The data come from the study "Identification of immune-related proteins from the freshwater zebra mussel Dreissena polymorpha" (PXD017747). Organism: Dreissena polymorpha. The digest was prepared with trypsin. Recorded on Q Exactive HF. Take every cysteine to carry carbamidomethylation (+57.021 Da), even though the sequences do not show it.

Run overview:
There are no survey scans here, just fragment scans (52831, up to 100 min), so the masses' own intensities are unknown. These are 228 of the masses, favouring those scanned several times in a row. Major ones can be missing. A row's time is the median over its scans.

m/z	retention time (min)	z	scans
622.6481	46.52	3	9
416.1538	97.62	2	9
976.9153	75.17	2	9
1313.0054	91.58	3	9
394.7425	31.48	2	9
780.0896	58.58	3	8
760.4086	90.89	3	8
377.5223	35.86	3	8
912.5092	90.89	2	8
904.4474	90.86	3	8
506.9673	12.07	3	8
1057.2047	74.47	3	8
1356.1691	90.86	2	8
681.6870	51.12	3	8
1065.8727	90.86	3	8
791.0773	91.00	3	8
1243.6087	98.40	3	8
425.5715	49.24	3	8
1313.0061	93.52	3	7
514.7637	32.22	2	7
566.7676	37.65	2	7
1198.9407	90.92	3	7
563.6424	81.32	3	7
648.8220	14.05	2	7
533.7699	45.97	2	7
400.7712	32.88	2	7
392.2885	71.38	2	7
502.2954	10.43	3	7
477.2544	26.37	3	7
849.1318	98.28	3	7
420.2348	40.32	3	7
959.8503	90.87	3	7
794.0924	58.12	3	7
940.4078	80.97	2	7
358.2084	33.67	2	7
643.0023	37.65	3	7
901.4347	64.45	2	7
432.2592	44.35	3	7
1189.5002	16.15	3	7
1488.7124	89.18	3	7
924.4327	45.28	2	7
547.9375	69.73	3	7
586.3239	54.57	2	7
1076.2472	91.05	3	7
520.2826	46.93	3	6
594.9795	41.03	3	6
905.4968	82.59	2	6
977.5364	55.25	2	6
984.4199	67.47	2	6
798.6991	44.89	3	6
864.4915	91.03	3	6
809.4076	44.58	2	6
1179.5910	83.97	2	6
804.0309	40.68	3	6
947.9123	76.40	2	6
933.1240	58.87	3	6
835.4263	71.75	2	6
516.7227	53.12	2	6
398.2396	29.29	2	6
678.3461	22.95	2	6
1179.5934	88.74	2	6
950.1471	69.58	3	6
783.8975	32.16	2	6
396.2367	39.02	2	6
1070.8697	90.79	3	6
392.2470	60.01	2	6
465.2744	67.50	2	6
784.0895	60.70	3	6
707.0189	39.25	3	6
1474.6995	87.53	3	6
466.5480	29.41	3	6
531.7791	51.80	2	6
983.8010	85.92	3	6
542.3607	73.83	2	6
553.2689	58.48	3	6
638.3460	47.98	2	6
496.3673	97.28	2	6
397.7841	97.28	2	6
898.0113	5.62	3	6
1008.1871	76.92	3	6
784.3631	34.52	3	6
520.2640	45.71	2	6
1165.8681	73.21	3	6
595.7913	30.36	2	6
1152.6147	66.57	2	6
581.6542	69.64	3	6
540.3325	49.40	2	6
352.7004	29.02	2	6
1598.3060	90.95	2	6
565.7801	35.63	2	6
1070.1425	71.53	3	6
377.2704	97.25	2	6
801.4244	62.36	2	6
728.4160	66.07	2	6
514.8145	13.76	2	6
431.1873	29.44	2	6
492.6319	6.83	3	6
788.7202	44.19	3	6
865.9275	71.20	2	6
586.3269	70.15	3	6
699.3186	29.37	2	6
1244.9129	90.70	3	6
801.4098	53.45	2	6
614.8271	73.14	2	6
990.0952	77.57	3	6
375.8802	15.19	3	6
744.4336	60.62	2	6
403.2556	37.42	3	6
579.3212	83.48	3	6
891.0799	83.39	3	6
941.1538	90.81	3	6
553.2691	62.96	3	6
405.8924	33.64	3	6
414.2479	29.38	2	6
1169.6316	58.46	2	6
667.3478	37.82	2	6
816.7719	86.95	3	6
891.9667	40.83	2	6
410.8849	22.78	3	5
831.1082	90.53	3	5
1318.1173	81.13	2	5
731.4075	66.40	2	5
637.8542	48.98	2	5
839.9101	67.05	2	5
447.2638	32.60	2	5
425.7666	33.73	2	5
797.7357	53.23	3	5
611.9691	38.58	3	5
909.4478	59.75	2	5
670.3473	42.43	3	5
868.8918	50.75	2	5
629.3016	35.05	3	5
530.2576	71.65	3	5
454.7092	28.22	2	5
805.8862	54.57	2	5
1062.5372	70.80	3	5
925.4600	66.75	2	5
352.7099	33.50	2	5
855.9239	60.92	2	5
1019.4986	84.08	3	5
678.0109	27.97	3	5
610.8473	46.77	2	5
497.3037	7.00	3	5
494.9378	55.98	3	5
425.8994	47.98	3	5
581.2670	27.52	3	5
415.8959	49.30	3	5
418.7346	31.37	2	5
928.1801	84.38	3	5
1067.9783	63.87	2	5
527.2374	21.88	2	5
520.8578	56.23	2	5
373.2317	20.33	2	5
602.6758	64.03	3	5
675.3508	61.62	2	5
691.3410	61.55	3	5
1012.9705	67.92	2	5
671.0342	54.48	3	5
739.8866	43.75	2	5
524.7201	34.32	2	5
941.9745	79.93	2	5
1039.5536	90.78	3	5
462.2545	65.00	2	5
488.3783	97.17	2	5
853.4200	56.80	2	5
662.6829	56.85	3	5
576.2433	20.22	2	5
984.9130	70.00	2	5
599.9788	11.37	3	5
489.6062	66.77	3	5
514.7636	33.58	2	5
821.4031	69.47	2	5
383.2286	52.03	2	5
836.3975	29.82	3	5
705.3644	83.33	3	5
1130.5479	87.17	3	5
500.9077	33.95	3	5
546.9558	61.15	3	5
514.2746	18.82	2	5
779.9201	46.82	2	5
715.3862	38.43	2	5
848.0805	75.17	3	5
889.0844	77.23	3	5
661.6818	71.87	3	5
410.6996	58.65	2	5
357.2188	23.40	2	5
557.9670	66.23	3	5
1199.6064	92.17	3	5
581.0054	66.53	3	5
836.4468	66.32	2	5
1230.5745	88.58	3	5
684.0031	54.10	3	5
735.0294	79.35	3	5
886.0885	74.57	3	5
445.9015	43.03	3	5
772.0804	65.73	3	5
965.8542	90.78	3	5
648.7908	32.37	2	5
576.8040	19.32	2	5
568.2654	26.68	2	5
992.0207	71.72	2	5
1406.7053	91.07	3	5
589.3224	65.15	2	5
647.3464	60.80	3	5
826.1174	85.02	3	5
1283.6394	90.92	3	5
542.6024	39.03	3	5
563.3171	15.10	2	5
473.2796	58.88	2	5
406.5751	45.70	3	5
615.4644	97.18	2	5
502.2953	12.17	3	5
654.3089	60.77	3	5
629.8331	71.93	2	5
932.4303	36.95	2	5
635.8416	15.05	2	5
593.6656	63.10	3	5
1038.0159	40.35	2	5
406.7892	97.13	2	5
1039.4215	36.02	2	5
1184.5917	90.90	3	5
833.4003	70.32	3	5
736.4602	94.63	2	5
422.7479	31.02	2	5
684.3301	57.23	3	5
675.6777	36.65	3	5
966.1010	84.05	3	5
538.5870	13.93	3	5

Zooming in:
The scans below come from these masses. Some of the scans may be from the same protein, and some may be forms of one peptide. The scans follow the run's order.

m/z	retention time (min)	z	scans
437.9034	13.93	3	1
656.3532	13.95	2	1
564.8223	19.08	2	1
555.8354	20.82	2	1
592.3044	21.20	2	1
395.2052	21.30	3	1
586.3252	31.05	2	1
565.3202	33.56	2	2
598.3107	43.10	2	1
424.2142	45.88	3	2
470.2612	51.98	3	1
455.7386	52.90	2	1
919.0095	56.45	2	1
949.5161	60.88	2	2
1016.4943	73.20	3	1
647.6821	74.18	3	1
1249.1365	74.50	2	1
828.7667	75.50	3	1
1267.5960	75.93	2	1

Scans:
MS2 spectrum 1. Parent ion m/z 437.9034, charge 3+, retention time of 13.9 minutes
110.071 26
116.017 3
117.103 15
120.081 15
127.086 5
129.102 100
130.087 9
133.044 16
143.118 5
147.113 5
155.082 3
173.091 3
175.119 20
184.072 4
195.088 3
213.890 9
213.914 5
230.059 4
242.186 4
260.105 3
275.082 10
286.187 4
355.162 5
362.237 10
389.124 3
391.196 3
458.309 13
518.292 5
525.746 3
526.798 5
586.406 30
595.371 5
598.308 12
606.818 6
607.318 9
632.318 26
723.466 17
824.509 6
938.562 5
Proposed peptides:
- VCNNTHGLIRK | 0.99
Source protein: Small ribosomal subunit protein uS14 (DPMN_088642, A0A9D4KWK6)
Peak labels: 110.071 imm H; 129.102 y1-H2O; 130.087 y1-NH3; 133.044 imm C(cam); 147.113 y1; 260.105 b2; 286.187 y2-NH3; 362.237 y6^2; 389.124 int(CNN); 518.292 y9-NH3^2; 526.798 y9^2; 586.406 y5; 598.308 y10-NH3^2; 606.818 y10^2; 723.466 y6; 824.509 y7; 938.562 y8

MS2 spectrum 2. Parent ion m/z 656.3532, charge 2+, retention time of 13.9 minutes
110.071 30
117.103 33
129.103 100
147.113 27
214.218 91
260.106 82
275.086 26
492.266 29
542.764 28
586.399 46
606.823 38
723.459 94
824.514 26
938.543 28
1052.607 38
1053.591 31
Same neutral mass as scan 1, at another charge and at about the same time. Shared peaks include scan 1's b2, y1, y5, y6, y7, y8 and y10^2.
Proposed peptides:
- VCNNTHGLIRK | 0.99
Source protein: Small ribosomal subunit protein uS14 (DPMN_088642, A0A9D4KWK6)
Peak labels: 110.071 imm H; 129.103 y1-H2O; 147.113 y1; 260.106 b2; 586.399 y5; 606.823 y10^2; 723.459 y6; 824.514 y7; 938.543 y8; 1052.607 y9

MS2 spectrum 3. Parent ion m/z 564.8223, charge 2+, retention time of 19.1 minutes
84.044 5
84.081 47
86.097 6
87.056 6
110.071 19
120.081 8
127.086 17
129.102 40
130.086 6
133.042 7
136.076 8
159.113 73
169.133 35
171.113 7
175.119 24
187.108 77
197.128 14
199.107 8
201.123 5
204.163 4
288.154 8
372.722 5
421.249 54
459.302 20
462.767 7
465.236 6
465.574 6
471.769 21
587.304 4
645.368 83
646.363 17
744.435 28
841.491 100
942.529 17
Proposed peptides:
- SVTPVGEGKVR | 0.99
Source protein: Uncharacterized protein (DPMN_118122, A0A9D4JN80)
Peak labels: 84.044 imm E-H2O; 84.081 imm K-NH3; 159.113 a2; 169.133 int(PV-CO); 171.113 int(TP-CO); 175.119 y1; 187.108 b2; 197.128 int(PV); 199.107 int(TP); 201.123 int(VT); 288.154 b3; 372.722 y7^2; 421.249 y8^2; 459.302 y4; 462.767 y9-H2O^2; 471.769 y9^2; 645.368 y6; 744.435 y7; 841.491 y8; 942.529 y9

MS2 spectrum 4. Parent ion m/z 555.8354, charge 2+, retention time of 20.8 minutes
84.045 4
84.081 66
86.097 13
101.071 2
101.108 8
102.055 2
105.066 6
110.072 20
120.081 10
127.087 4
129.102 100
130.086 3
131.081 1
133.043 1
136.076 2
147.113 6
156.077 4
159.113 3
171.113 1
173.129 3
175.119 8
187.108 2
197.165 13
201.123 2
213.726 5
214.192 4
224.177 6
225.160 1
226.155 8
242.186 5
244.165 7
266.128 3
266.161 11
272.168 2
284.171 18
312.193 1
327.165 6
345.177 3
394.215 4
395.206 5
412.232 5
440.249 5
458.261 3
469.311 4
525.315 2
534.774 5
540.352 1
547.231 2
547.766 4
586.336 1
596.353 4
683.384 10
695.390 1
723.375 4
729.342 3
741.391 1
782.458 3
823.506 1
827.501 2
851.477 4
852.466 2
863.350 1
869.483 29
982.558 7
Proposed peptides:
- KISVSALQHK | 0.99
Source protein: Uncharacterized protein (DPMN_118122, A0A9D4JN80)
Peak labels: 84.045 imm Q-NH3; 84.081 imm K-NH3; 86.097 imm L/I; 101.071 imm Q; 101.108 a1; 110.072 imm H; 129.102 y1-H2O; 130.086 y1-NH3; 147.113 y1; 214.192 a2; 224.177 b2-H2O; 225.160 b2-NH3; 242.186 b2; 266.161 y2-H2O; 284.171 y2; 312.193 b3-NH3; 345.177 int(SVSA); 395.206 y3-NH3; 412.232 y3; 525.315 y4; 596.353 y5; 683.384 y6; 782.458 y7; 827.501 b8; 851.477 y8-H2O; 852.466 y8-NH3; 869.483 y8; 982.558 y9

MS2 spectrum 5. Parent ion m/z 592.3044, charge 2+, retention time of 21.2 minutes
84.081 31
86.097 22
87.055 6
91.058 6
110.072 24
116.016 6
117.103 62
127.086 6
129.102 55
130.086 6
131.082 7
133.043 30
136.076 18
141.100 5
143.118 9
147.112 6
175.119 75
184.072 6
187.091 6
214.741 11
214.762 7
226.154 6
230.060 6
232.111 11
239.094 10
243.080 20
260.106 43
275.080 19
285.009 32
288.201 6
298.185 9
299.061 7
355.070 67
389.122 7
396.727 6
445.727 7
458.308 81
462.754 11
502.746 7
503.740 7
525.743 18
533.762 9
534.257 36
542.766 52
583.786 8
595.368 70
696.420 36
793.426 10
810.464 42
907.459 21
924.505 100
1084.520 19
Relative to scan 1, this peptide measures about 128.09 Da lighter. Recurring here: that scan's b2. Shifted by that mass, divided by the ion's charge: that scan's y5 to 458.308 (y4 here), y6 to 595.368 (y5 here), y6^2 to 298.185 (y5^2 here), y7 to 696.420 (y6 here), y8 to 810.464 (y7 here).
Proposed peptides:
- VCNNTHGLIR | 0.99
Source protein: Small ribosomal subunit protein uS14 (DPMN_088642, A0A9D4KWK6)
Peak labels: 86.097 imm L/I; 87.055 imm N; 110.072 imm H; 133.043 imm C(cam); 175.119 y1; 232.111 a2; 260.106 b2; 275.080 int(CN); 288.201 y2; 298.185 y5^2; 389.122 int(CNN); 396.727 y7-H2O^2; 458.308 y4; 462.754 y8^2; 533.762 y9-H2O^2; 534.257 y9-NH3^2; 542.766 y9^2; 583.786 prec-NH3^2; 595.368 y5; 696.420 y6; 793.426 y7-NH3; 810.464 y7; 907.459 y8-NH3; 924.505 y8; 1084.520 y9

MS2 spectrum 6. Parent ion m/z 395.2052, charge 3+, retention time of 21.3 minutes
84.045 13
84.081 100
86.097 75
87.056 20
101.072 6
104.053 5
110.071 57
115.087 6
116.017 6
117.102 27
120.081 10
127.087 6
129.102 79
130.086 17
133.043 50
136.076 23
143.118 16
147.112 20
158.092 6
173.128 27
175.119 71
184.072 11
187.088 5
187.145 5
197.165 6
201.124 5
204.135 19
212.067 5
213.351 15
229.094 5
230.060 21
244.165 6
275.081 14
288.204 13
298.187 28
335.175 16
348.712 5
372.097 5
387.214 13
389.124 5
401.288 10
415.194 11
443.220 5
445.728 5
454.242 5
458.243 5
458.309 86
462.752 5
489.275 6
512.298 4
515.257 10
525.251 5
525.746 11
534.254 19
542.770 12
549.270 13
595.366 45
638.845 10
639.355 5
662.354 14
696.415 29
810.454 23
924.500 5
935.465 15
Same neutral mass as scan 5, at another charge and at about the same time. Recurring here: scan 5's y4, y5, y5^2, y6, y7, y8, y8^2 and y9^2.
Proposed peptides:
- VCNNTHGLIR | 0.99
Source protein: Small ribosomal subunit protein uS14 (DPMN_088642, A0A9D4KWK6)
Peak labels: 86.097 imm L/I; 87.056 imm N; 110.071 imm H; 133.043 imm C(cam); 158.092 y1-NH3; 175.119 y1; 229.094 int(NN); 275.081 int(CN); 288.204 y2; 298.187 y5^2; 348.712 y6^2; 389.124 int(CNN); 401.288 y3; 454.242 y8-NH3^2; 458.309 y4; 462.752 y8^2; 534.254 y9-NH3^2; 542.770 y9^2; 595.366 y5; 696.415 y6; 810.454 y7; 924.500 y8

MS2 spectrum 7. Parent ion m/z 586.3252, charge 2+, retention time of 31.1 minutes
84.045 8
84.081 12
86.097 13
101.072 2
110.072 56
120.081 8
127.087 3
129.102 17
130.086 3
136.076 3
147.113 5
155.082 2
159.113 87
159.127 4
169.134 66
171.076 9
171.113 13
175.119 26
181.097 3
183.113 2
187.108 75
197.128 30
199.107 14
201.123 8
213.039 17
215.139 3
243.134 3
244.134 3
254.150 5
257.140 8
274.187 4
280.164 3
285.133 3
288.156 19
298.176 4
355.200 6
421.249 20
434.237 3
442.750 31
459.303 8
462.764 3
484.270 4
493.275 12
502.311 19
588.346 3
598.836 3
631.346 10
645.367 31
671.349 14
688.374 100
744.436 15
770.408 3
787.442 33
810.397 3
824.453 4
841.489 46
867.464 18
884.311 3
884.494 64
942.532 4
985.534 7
Relative to scan 3, this peptide measures about 43.01 Da heavier. The peaks in common include scan 3's b2, b3 and y1. Shifted by that mass, divided by the ion's charge: that scan's y4 to 502.311, y6 to 688.374, y7 to 787.442, y8 to 884.494, y8^2 to 442.750.
Proposed peptides:
- SVTPVGEGK[Carbamyl]VR | 0.85
- another sequence or form | 0.15
Source protein: Uncharacterized protein (DPMN_118122, A0A9D4JN80)
Peak labels: 84.045 imm E-H2O; 159.113 a2; 169.134 int(PV-CO); 171.113 int(TP-CO); 175.119 y1; 181.097 int(TP-H2O); 183.113 int(VT-H2O); 187.108 b2; 197.128 int(PV); 199.107 int(TP); 201.123 int(VT); 254.150 int(PVG); 274.187 y2; 280.164 int(VTP-H2O); 288.156 b3; 298.176 int(VTP); 355.200 int(TPVG); 434.237 y8-NH3^2; 442.750 y8^2; 493.275 y9^2; 502.311 y4; 631.346 y5; 671.349 y6-NH3; 688.374 y6; 770.408 y7-NH3; 787.442 y7; 867.464 y8-NH3; 884.494 y8; 985.534 y9

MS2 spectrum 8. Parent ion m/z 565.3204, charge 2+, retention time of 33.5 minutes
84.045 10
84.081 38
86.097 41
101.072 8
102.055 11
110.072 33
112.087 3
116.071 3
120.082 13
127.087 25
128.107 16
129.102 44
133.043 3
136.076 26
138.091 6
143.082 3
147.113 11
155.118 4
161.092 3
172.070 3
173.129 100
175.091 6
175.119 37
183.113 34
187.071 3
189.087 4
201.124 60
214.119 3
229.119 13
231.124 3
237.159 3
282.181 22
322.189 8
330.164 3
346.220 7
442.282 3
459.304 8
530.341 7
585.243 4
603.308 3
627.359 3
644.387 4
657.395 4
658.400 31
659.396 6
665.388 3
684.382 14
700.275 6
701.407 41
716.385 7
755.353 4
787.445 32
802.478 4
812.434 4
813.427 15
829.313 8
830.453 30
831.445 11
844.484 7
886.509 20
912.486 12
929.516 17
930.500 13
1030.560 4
Proposed peptides:
- VTVEGNALK[Carbamyl]R | 0.90
Source protein: Uncharacterized protein (DPMN_118122, A0A9D4JN80)
Peak labels: 84.045 imm E-H2O; 86.097 imm L/I; 102.055 imm E; 112.087 imm R-NH3; 172.070 int(GN); 173.129 a2; 175.119 y1; 183.113 b2-H2O; 187.071 int(EG); 201.124 b2; 229.119 int(VE); 282.181 b3-H2O; 330.164 int(TVE); 346.220 y2; 442.282 y3-NH3; 459.304 y3; 530.341 y4; 627.359 y5-NH3; 644.387 y5; 684.382 y6-NH3; 701.407 y6; 812.434 y7-H2O; 813.427 y7-NH3; 830.453 y7; 912.486 y8-NH3; 929.516 y8; 1030.560 y9

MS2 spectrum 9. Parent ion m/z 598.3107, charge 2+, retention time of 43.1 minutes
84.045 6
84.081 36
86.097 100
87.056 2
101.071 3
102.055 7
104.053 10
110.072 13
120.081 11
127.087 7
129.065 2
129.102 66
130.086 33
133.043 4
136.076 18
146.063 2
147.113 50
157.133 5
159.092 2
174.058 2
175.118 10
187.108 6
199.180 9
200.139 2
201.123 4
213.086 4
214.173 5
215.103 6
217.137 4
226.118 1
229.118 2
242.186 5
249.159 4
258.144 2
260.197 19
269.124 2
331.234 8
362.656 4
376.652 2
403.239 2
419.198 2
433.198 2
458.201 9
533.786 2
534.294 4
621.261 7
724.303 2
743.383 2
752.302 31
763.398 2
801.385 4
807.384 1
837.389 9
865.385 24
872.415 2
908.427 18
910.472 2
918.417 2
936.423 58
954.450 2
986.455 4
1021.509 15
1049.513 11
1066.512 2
Proposed peptides:
- ERGDYMLAIK | 0.99
Source protein: Uncharacterized protein (DPMN_118122, A0A9D4JN80)
Peak labels: 84.045 imm E-H2O; 84.081 imm K-NH3; 86.097 imm L/I; 102.055 a1; 104.053 imm M; 129.102 y1-H2O; 130.086 y1-NH3; 136.076 imm Y; 147.113 y1; 242.186 y2-H2O; 260.197 y2; 269.124 b2-NH3; 331.234 y3; 376.652 b6^2; 433.198 b7^2; 458.201 b4; 533.786 y9^2; 621.261 b5; 724.303 a6; 752.302 b6; 837.389 a7; 865.385 b7; 908.427 a8; 910.472 y8; 918.417 b8-H2O; 936.423 b8; 1021.509 a9; 1049.513 b9

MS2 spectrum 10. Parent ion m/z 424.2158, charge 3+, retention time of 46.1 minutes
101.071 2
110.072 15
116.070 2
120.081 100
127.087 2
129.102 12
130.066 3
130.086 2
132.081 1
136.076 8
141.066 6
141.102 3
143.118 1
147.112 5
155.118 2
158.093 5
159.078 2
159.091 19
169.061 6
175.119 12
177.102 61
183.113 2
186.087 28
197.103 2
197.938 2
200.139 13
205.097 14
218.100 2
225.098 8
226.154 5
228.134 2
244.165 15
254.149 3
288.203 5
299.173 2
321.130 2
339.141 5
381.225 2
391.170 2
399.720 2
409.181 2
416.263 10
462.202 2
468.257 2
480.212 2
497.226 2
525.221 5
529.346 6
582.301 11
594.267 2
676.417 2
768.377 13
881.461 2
Proposed peptides:
- GFANIWNSHPK | 0.99
Source protein: Small ribosomal subunit protein uS14 (DPMN_088642, A0A9D4KWK6)
Peak labels: 110.072 imm H; 120.081 imm F; 129.102 y1-H2O; 130.086 y1-NH3; 147.112 y1; 158.093 int(AN-CO); 159.091 imm W; 177.102 a2; 186.087 int(AN); 197.103 int(SH-CO); 200.139 int(NI-CO); 205.097 b2; 225.098 int(SH); 226.154 y2-H2O; 228.134 int(NI); 244.165 y2; 299.173 int(ANI); 321.130 int(NSH-H2O); 339.141 int(NSH); 381.225 y3; 468.257 y4; 525.221 int(WNSH); 582.301 y5; 768.377 y6; 881.461 y7

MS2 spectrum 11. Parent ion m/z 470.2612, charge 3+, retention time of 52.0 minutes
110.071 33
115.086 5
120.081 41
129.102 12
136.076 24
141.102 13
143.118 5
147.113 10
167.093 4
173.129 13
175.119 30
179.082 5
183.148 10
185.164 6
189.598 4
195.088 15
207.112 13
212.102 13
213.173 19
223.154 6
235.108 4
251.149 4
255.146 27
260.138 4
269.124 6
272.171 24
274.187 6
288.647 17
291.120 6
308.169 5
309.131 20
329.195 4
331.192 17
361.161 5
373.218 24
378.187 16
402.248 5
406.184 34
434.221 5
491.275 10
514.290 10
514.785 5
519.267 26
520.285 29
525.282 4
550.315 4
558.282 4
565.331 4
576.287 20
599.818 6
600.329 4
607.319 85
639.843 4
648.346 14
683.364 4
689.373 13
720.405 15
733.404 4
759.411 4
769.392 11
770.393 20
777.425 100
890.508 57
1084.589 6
Proposed peptides:
- LPNGHLGISFTPR | 0.99
Source protein: Uncharacterized protein (DPMN_118122, A0A9D4JN80)
Peak labels: 110.071 imm H; 120.081 imm F; 167.093 int(GH-CO); 175.119 y1; 183.148 a2; 195.088 int(GH); 207.112 int(SF-CO); 212.102 int(PN); 223.154 int(HL-CO); 235.108 int(SF); 251.149 int(HL); 255.146 y2-NH3; 260.138 b5^2; 269.124 int(PNG); 272.171 y2; 308.169 b6-NH3^2; 309.131 int(NGH); 373.218 y3; 406.184 int(PNGH); 491.275 a5; 514.290 y9^2; 519.267 b5; 520.285 y4; 576.287 int(PNGHLG); 599.818 y11^2; 607.319 y5; 648.346 y12^2; 689.373 b7; 720.405 y6; 759.411 y7-H2O; 777.425 y7; 890.508 y8; 1084.589 y10

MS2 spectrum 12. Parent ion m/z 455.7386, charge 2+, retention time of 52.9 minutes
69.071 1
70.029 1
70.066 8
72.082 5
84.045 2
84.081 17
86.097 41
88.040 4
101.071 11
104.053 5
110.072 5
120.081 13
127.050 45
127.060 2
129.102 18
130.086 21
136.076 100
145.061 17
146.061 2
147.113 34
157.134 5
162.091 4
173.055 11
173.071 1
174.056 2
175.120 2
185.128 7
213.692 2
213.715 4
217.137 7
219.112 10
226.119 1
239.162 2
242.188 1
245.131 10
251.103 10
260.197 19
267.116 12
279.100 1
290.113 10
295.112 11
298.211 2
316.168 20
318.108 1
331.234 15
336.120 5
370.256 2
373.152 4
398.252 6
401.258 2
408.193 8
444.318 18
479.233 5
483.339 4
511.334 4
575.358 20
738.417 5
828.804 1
Relative to scan 9, the neutral mass is about 285.14 Da lighter. Shared peaks include scan 9's y1, y2 and y3. Moved by the same mass: that scan's b4 to 173.055 (b2 here), b5 to 336.120 (b3 here).
Proposed peptides:
- GDYMLAIK | 0.99
Source protein: Uncharacterized protein (DPMN_118122, A0A9D4JN80)
Peak labels: 84.081 imm K-NH3; 86.097 imm L/I; 88.040 imm D; 104.053 imm M; 129.102 y1-H2O; 130.086 y1-NH3; 136.076 imm Y; 145.061 a2; 147.113 y1; 157.134 int(LA-CO); 173.055 b2; 185.128 int(LA); 217.137 int(ML-CO); 242.188 y2-H2O; 245.131 int(ML); 251.103 int(DY-CO); 260.197 y2; 267.116 int(YM-CO); 279.100 int(DY); 295.112 int(YM); 298.211 int(LAI); 316.168 int(MLA); 318.108 b3-H2O; 331.234 y3; 336.120 b3; 408.193 int(YML); 444.318 y4; 479.233 int(YMLA); 575.358 y5; 738.417 y6

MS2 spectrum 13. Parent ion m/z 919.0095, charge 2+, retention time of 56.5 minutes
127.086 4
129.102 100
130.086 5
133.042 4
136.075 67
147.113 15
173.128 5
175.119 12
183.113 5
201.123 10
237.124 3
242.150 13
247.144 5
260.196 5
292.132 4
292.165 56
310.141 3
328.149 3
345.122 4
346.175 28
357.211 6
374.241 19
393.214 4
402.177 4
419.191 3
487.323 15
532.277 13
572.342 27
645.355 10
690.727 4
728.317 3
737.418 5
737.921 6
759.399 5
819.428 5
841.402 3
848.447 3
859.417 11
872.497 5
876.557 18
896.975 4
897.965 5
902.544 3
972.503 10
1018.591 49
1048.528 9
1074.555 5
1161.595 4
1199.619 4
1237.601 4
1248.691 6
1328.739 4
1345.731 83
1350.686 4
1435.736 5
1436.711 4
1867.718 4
Proposed peptides:
- VTYKPTEPGTYIINIK | 0.99
Source protein: Uncharacterized protein (DPMN_118122, A0A9D4JN80)
Peak labels: 129.102 y1-H2O; 130.086 y1-NH3; 136.075 imm Y; 147.113 y1; 173.128 a2; 183.113 b2-H2O; 201.123 b2; 260.196 y2; 292.165 int(YK); 310.141 int(PTE-H2O); 328.149 int(PTE); 346.175 b3-H2O; 357.211 y3-NH3; 374.241 y3; 393.214 int(TYK); 419.191 int(PGTY); 487.323 y4; 532.277 int(PGTYI); 645.355 int(PGTYII); 737.418 y13^2; 737.921 y13^2+i; 819.428 b7; 1018.591 y9; 1074.555 b10; 1237.601 b11; 1248.691 y11; 1345.731 y12; 1350.686 b12

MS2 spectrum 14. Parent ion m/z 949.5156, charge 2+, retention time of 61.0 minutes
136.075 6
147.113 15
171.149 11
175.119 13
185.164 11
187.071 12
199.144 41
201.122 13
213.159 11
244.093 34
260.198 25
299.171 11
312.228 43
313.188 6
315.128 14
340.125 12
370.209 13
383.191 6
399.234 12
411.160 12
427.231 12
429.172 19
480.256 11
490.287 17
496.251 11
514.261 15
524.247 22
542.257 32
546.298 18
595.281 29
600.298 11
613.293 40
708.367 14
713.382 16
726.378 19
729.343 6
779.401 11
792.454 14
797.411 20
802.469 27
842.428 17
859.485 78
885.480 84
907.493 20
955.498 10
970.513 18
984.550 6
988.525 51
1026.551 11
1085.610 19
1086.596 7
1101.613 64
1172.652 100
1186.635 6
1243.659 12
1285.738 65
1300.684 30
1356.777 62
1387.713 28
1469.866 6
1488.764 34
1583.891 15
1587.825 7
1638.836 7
Proposed peptides:
- DAGAGGLALAIEGPSKTEIK | 0.99
Source protein: Uncharacterized protein (DPMN_118122, A0A9D4JN80)
Peak labels: 147.113 y1; 187.071 b2; 244.093 b3; 260.198 y2; 299.171 int(AGGL); 313.188 int(PSK); 315.128 b4; 370.209 int(GPSK); 411.160 b6-H2O; 429.172 b6; 490.287 y4; 514.261 a7; 524.247 b7-H2O; 542.257 b7; 595.281 b8-H2O; 613.293 b8; 708.367 b9-H2O; 726.378 b9; 779.401 b10-H2O; 792.454 y16^2; 797.411 b10; 802.469 y7; 859.485 y8; 970.513 y9-H2O; 988.525 y9; 1101.613 y10; 1172.652 y11; 1285.738 y12; 1356.777 y13; 1469.866 y14; 1583.891 y16; 1638.836 b18

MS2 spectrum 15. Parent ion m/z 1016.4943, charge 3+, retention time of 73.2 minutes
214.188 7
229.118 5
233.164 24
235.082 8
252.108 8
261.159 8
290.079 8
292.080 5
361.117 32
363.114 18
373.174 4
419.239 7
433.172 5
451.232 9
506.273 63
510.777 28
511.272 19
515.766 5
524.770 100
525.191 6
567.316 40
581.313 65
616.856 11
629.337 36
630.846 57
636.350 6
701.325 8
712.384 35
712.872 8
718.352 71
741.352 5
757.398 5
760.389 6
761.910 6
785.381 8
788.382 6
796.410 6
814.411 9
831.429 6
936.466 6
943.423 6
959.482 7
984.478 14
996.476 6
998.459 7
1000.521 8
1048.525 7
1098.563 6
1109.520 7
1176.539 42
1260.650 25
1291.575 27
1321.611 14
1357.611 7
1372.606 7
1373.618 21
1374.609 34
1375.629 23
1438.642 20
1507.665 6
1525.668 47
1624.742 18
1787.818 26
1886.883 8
Proposed peptides:
- FIPRENGPHLVYVSFDGCQIPDSPFR | 0.90
Source protein: Uncharacterized protein (DPMN_118122, A0A9D4JN80)
Peak labels: 233.164 a2; 261.159 b2; 419.239 y3; 506.273 y4; 515.766 b9-H2O^2; 524.770 b9^2; 581.313 b10^2; 630.846 b11^2; 701.325 y6-NH3; 712.384 b12^2; 718.352 y6; 757.398 b6; 761.910 b13^2; 796.410 b7-H2O; 814.411 b7; 831.429 y7; 936.466 b16^2; 959.482 y8; 1048.525 b9; 1176.539 y10; 1291.575 y11; 1438.642 y12; 1507.665 y13-H2O; 1525.668 y13; 1624.742 y14; 1787.818 y15; 1886.883 y16

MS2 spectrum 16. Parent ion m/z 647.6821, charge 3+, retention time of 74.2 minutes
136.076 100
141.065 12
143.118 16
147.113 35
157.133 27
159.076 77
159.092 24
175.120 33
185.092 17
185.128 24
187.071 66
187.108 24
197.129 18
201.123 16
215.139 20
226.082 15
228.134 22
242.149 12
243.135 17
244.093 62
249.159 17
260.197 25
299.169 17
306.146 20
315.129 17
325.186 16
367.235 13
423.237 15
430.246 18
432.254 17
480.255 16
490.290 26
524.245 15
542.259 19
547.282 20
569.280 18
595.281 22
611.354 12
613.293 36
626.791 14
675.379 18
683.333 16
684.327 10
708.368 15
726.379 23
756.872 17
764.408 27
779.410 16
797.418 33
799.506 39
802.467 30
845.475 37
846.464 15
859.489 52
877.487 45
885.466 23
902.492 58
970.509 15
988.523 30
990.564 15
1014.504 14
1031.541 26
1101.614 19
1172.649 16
Against scan 14, this peptide measures about 43.01 Da heavier. Recurring here: that scan's b4, b7, b8, b9, b10, y1, y2 and y4. Moved by the same mass: scan 14's y7 to 845.475, y8 to 902.492, y9 to 1031.541.
Proposed peptides:
- DAGAGGLALAIEGPSK[Carbamyl]TEIK | 0.90
Source protein: Uncharacterized protein (DPMN_118122, A0A9D4JN80)
Peak labels: 147.113 y1; 157.133 int(LA-CO); 159.076 a2; 185.092 int(PS); 185.128 int(LA); 187.071 b2; 215.139 int(IE-CO); 226.082 b3-H2O; 228.134 int(GGL); 242.149 int(GLA); 243.135 int(IE); 244.093 b3; 260.197 y2; 299.169 int(AGGL); 315.129 b4; 423.237 y7^2; 490.290 y4; 524.245 b7-H2O; 542.259 b7; 595.281 b8-H2O; 613.293 b8; 708.368 b9-H2O; 726.379 b9; 779.410 b10-H2O; 797.418 b10; 845.475 y7; 885.466 y8-NH3; 902.492 y8; 1014.504 y9-NH3; 1031.541 y9

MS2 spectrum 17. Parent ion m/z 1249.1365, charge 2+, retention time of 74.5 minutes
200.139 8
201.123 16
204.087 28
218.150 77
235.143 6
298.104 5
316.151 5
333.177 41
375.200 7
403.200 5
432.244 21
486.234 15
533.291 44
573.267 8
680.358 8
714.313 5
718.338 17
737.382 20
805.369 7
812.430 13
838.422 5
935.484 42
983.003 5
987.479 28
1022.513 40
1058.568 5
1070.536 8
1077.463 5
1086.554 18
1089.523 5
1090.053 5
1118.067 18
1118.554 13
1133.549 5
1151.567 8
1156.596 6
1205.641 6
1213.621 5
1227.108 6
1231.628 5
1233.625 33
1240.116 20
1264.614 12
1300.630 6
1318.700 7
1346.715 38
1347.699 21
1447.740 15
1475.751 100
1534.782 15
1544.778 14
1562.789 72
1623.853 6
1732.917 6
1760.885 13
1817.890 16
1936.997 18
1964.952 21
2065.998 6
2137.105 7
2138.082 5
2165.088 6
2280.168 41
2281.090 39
Proposed peptides:
- VYGPGLERDVFLESPTGFTVDAK | 0.99
Source protein: Uncharacterized protein (DPMN_118122, A0A9D4JN80)
Peak labels: 200.139 y2-H2O; 201.123 y2-NH3; 218.150 y2; 235.143 a2; 316.151 y3-NH3; 333.177 y3; 403.200 int(PTGF); 432.244 y4; 533.291 y5; 680.358 y6; 737.382 y7; 838.422 y8; 935.484 y9; 983.003 b18^2; 987.479 b9; 1022.513 y10; 1058.568 a10; 1086.554 b10; 1118.067 y21^2; 1133.549 y11-H2O; 1151.567 y11; 1233.625 b11; 1240.116 prec-H2O^2; 1346.715 b12; 1475.751 b13; 1534.782 a14; 1544.778 b14-H2O; 1562.789 b14; 1760.885 b16; 1817.890 b17; 1964.952 b18; 2065.998 b19; 2137.105 a20; 2165.088 b20

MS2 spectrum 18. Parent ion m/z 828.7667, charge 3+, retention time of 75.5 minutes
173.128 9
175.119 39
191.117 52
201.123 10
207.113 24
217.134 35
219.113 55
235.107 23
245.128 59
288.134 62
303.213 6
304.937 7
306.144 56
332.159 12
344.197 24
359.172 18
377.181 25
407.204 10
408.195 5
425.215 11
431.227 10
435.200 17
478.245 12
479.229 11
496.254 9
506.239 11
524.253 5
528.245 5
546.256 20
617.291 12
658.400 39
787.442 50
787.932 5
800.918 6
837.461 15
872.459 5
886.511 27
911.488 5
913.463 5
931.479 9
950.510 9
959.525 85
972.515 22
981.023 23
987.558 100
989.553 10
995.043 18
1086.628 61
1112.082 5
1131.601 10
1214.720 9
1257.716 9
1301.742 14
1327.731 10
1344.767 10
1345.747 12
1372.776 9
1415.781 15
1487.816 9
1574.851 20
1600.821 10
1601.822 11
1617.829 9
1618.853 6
Proposed peptides: not identified

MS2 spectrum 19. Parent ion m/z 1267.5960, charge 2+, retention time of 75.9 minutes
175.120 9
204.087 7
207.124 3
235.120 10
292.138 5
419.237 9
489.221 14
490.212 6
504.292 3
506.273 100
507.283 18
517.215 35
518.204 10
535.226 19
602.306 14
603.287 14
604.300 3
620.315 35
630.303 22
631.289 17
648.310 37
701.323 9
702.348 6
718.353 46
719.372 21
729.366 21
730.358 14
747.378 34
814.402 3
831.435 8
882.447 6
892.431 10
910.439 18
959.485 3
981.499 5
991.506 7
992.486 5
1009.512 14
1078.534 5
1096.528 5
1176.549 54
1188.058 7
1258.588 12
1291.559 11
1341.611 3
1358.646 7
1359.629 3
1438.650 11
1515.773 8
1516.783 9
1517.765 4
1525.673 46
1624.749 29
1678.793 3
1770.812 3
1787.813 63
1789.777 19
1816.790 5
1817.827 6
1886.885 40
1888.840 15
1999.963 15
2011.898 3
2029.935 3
Against scan 15, this peptide measures about 513.28 Da lighter. The peaks in common include scan 15's y8, y10, y11, y12, y13, y14, y15 and y16.
Proposed peptides:
- ENGPHLVYVSFDGCQIPDSPFR | 0.99
Source protein: Uncharacterized protein (DPMN_118122, A0A9D4JN80)
Peak labels: 175.120 y1; 207.124 int(PH-CO); 235.120 int(PH); 292.138 int(GPH); 419.237 y3; 506.273 y4; 517.215 b5-H2O; 518.204 b5-NH3; 535.226 b5; 603.287 y5-H2O; 620.315 a6; 630.303 b6-H2O; 631.289 b6-NH3; 648.310 b6; 701.323 y6-NH3; 718.353 y6; 729.366 b7-H2O; 730.358 b7-NH3; 747.378 b7; 814.402 y7-NH3; 831.435 y7; 882.447 a8; 892.431 b8-H2O; 910.439 b8; 959.485 y8; 991.506 b9-H2O; 992.486 b9-NH3; 1009.512 b9; 1078.534 b10-H2O; 1096.528 b10; 1176.549 y10; 1258.588 prec-H2O^2; 1291.559 y11; 1341.611 b12-NH3; 1358.646 b12; 1438.650 y12; 1525.673 y13; 1624.749 y14; 1787.813 y15; 1886.885 y16; 1999.963 y17; 2011.898 b18-NH3

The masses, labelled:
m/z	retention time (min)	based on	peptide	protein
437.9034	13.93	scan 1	VCNNTHGLIRK	Small ribosomal subunit protein uS14 (A0A9D4KWK6)
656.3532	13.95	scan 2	VCNNTHGLIRK	Small ribosomal subunit protein uS14 (A0A9D4KWK6)
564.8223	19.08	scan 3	SVTPVGEGKVR	Uncharacterized protein (A0A9D4JN80)
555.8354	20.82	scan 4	KISVSALQHK	Uncharacterized protein (A0A9D4JN80)
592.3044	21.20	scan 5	VCNNTHGLIR	Small ribosomal subunit protein uS14 (A0A9D4KWK6)
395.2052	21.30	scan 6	VCNNTHGLIR	Small ribosomal subunit protein uS14 (A0A9D4KWK6)
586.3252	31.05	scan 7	SVTPVGEGK[Carbamyl]VR	Uncharacterized protein (A0A9D4JN80)
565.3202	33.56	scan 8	VTVEGNALK[Carbamyl]R	Uncharacterized protein (A0A9D4JN80)
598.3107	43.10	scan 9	ERGDYMLAIK	Uncharacterized protein (A0A9D4JN80)
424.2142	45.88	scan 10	GFANIWNSHPK	Small ribosomal subunit protein uS14 (A0A9D4KWK6)
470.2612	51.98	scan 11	LPNGHLGISFTPR	Uncharacterized protein (A0A9D4JN80)
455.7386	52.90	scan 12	GDYMLAIK	Uncharacterized protein (A0A9D4JN80)
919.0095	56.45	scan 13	VTYKPTEPGTYIINIK	Uncharacterized protein (A0A9D4JN80)
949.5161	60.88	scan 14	DAGAGGLALAIEGPSKTEIK	Uncharacterized protein (A0A9D4JN80)
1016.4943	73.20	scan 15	FIPRENGPHLVYVSFDGCQIPDSPFR	Uncharacterized protein (A0A9D4JN80)
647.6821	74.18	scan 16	DAGAGGLALAIEGPSK[Carbamyl]TEIK	Uncharacterized protein (A0A9D4JN80)
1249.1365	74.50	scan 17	VYGPGLERDVFLESPTGFTVDAK	Uncharacterized protein (A0A9D4JN80)
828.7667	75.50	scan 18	unknown	-
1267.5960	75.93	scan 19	ENGPHLVYVSFDGCQIPDSPFR	Uncharacterized protein (A0A9D4JN80)

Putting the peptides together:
- Scans 1, 2, 5, 6 and 10: 3 peptides of Small ribosomal subunit protein uS14 (DPMN_088642, A0A9D4KWK6). These scans cover residues 2-12 and 23-33 of its 56 residues.
- Scans 3, 4, 7, 8, 9, 11, 12, 13, 14, 15, 16, 17 and 19: 11 peptides of Uncharacterized protein (DPMN_118122, A0A9D4JN80). These scans cover residues 2490-2523, 3087-3106, 3195-3207, 3297-3312, 3529-3538, 3588-3613, 3751-3760 and 3813-3822 of its 3838 residues.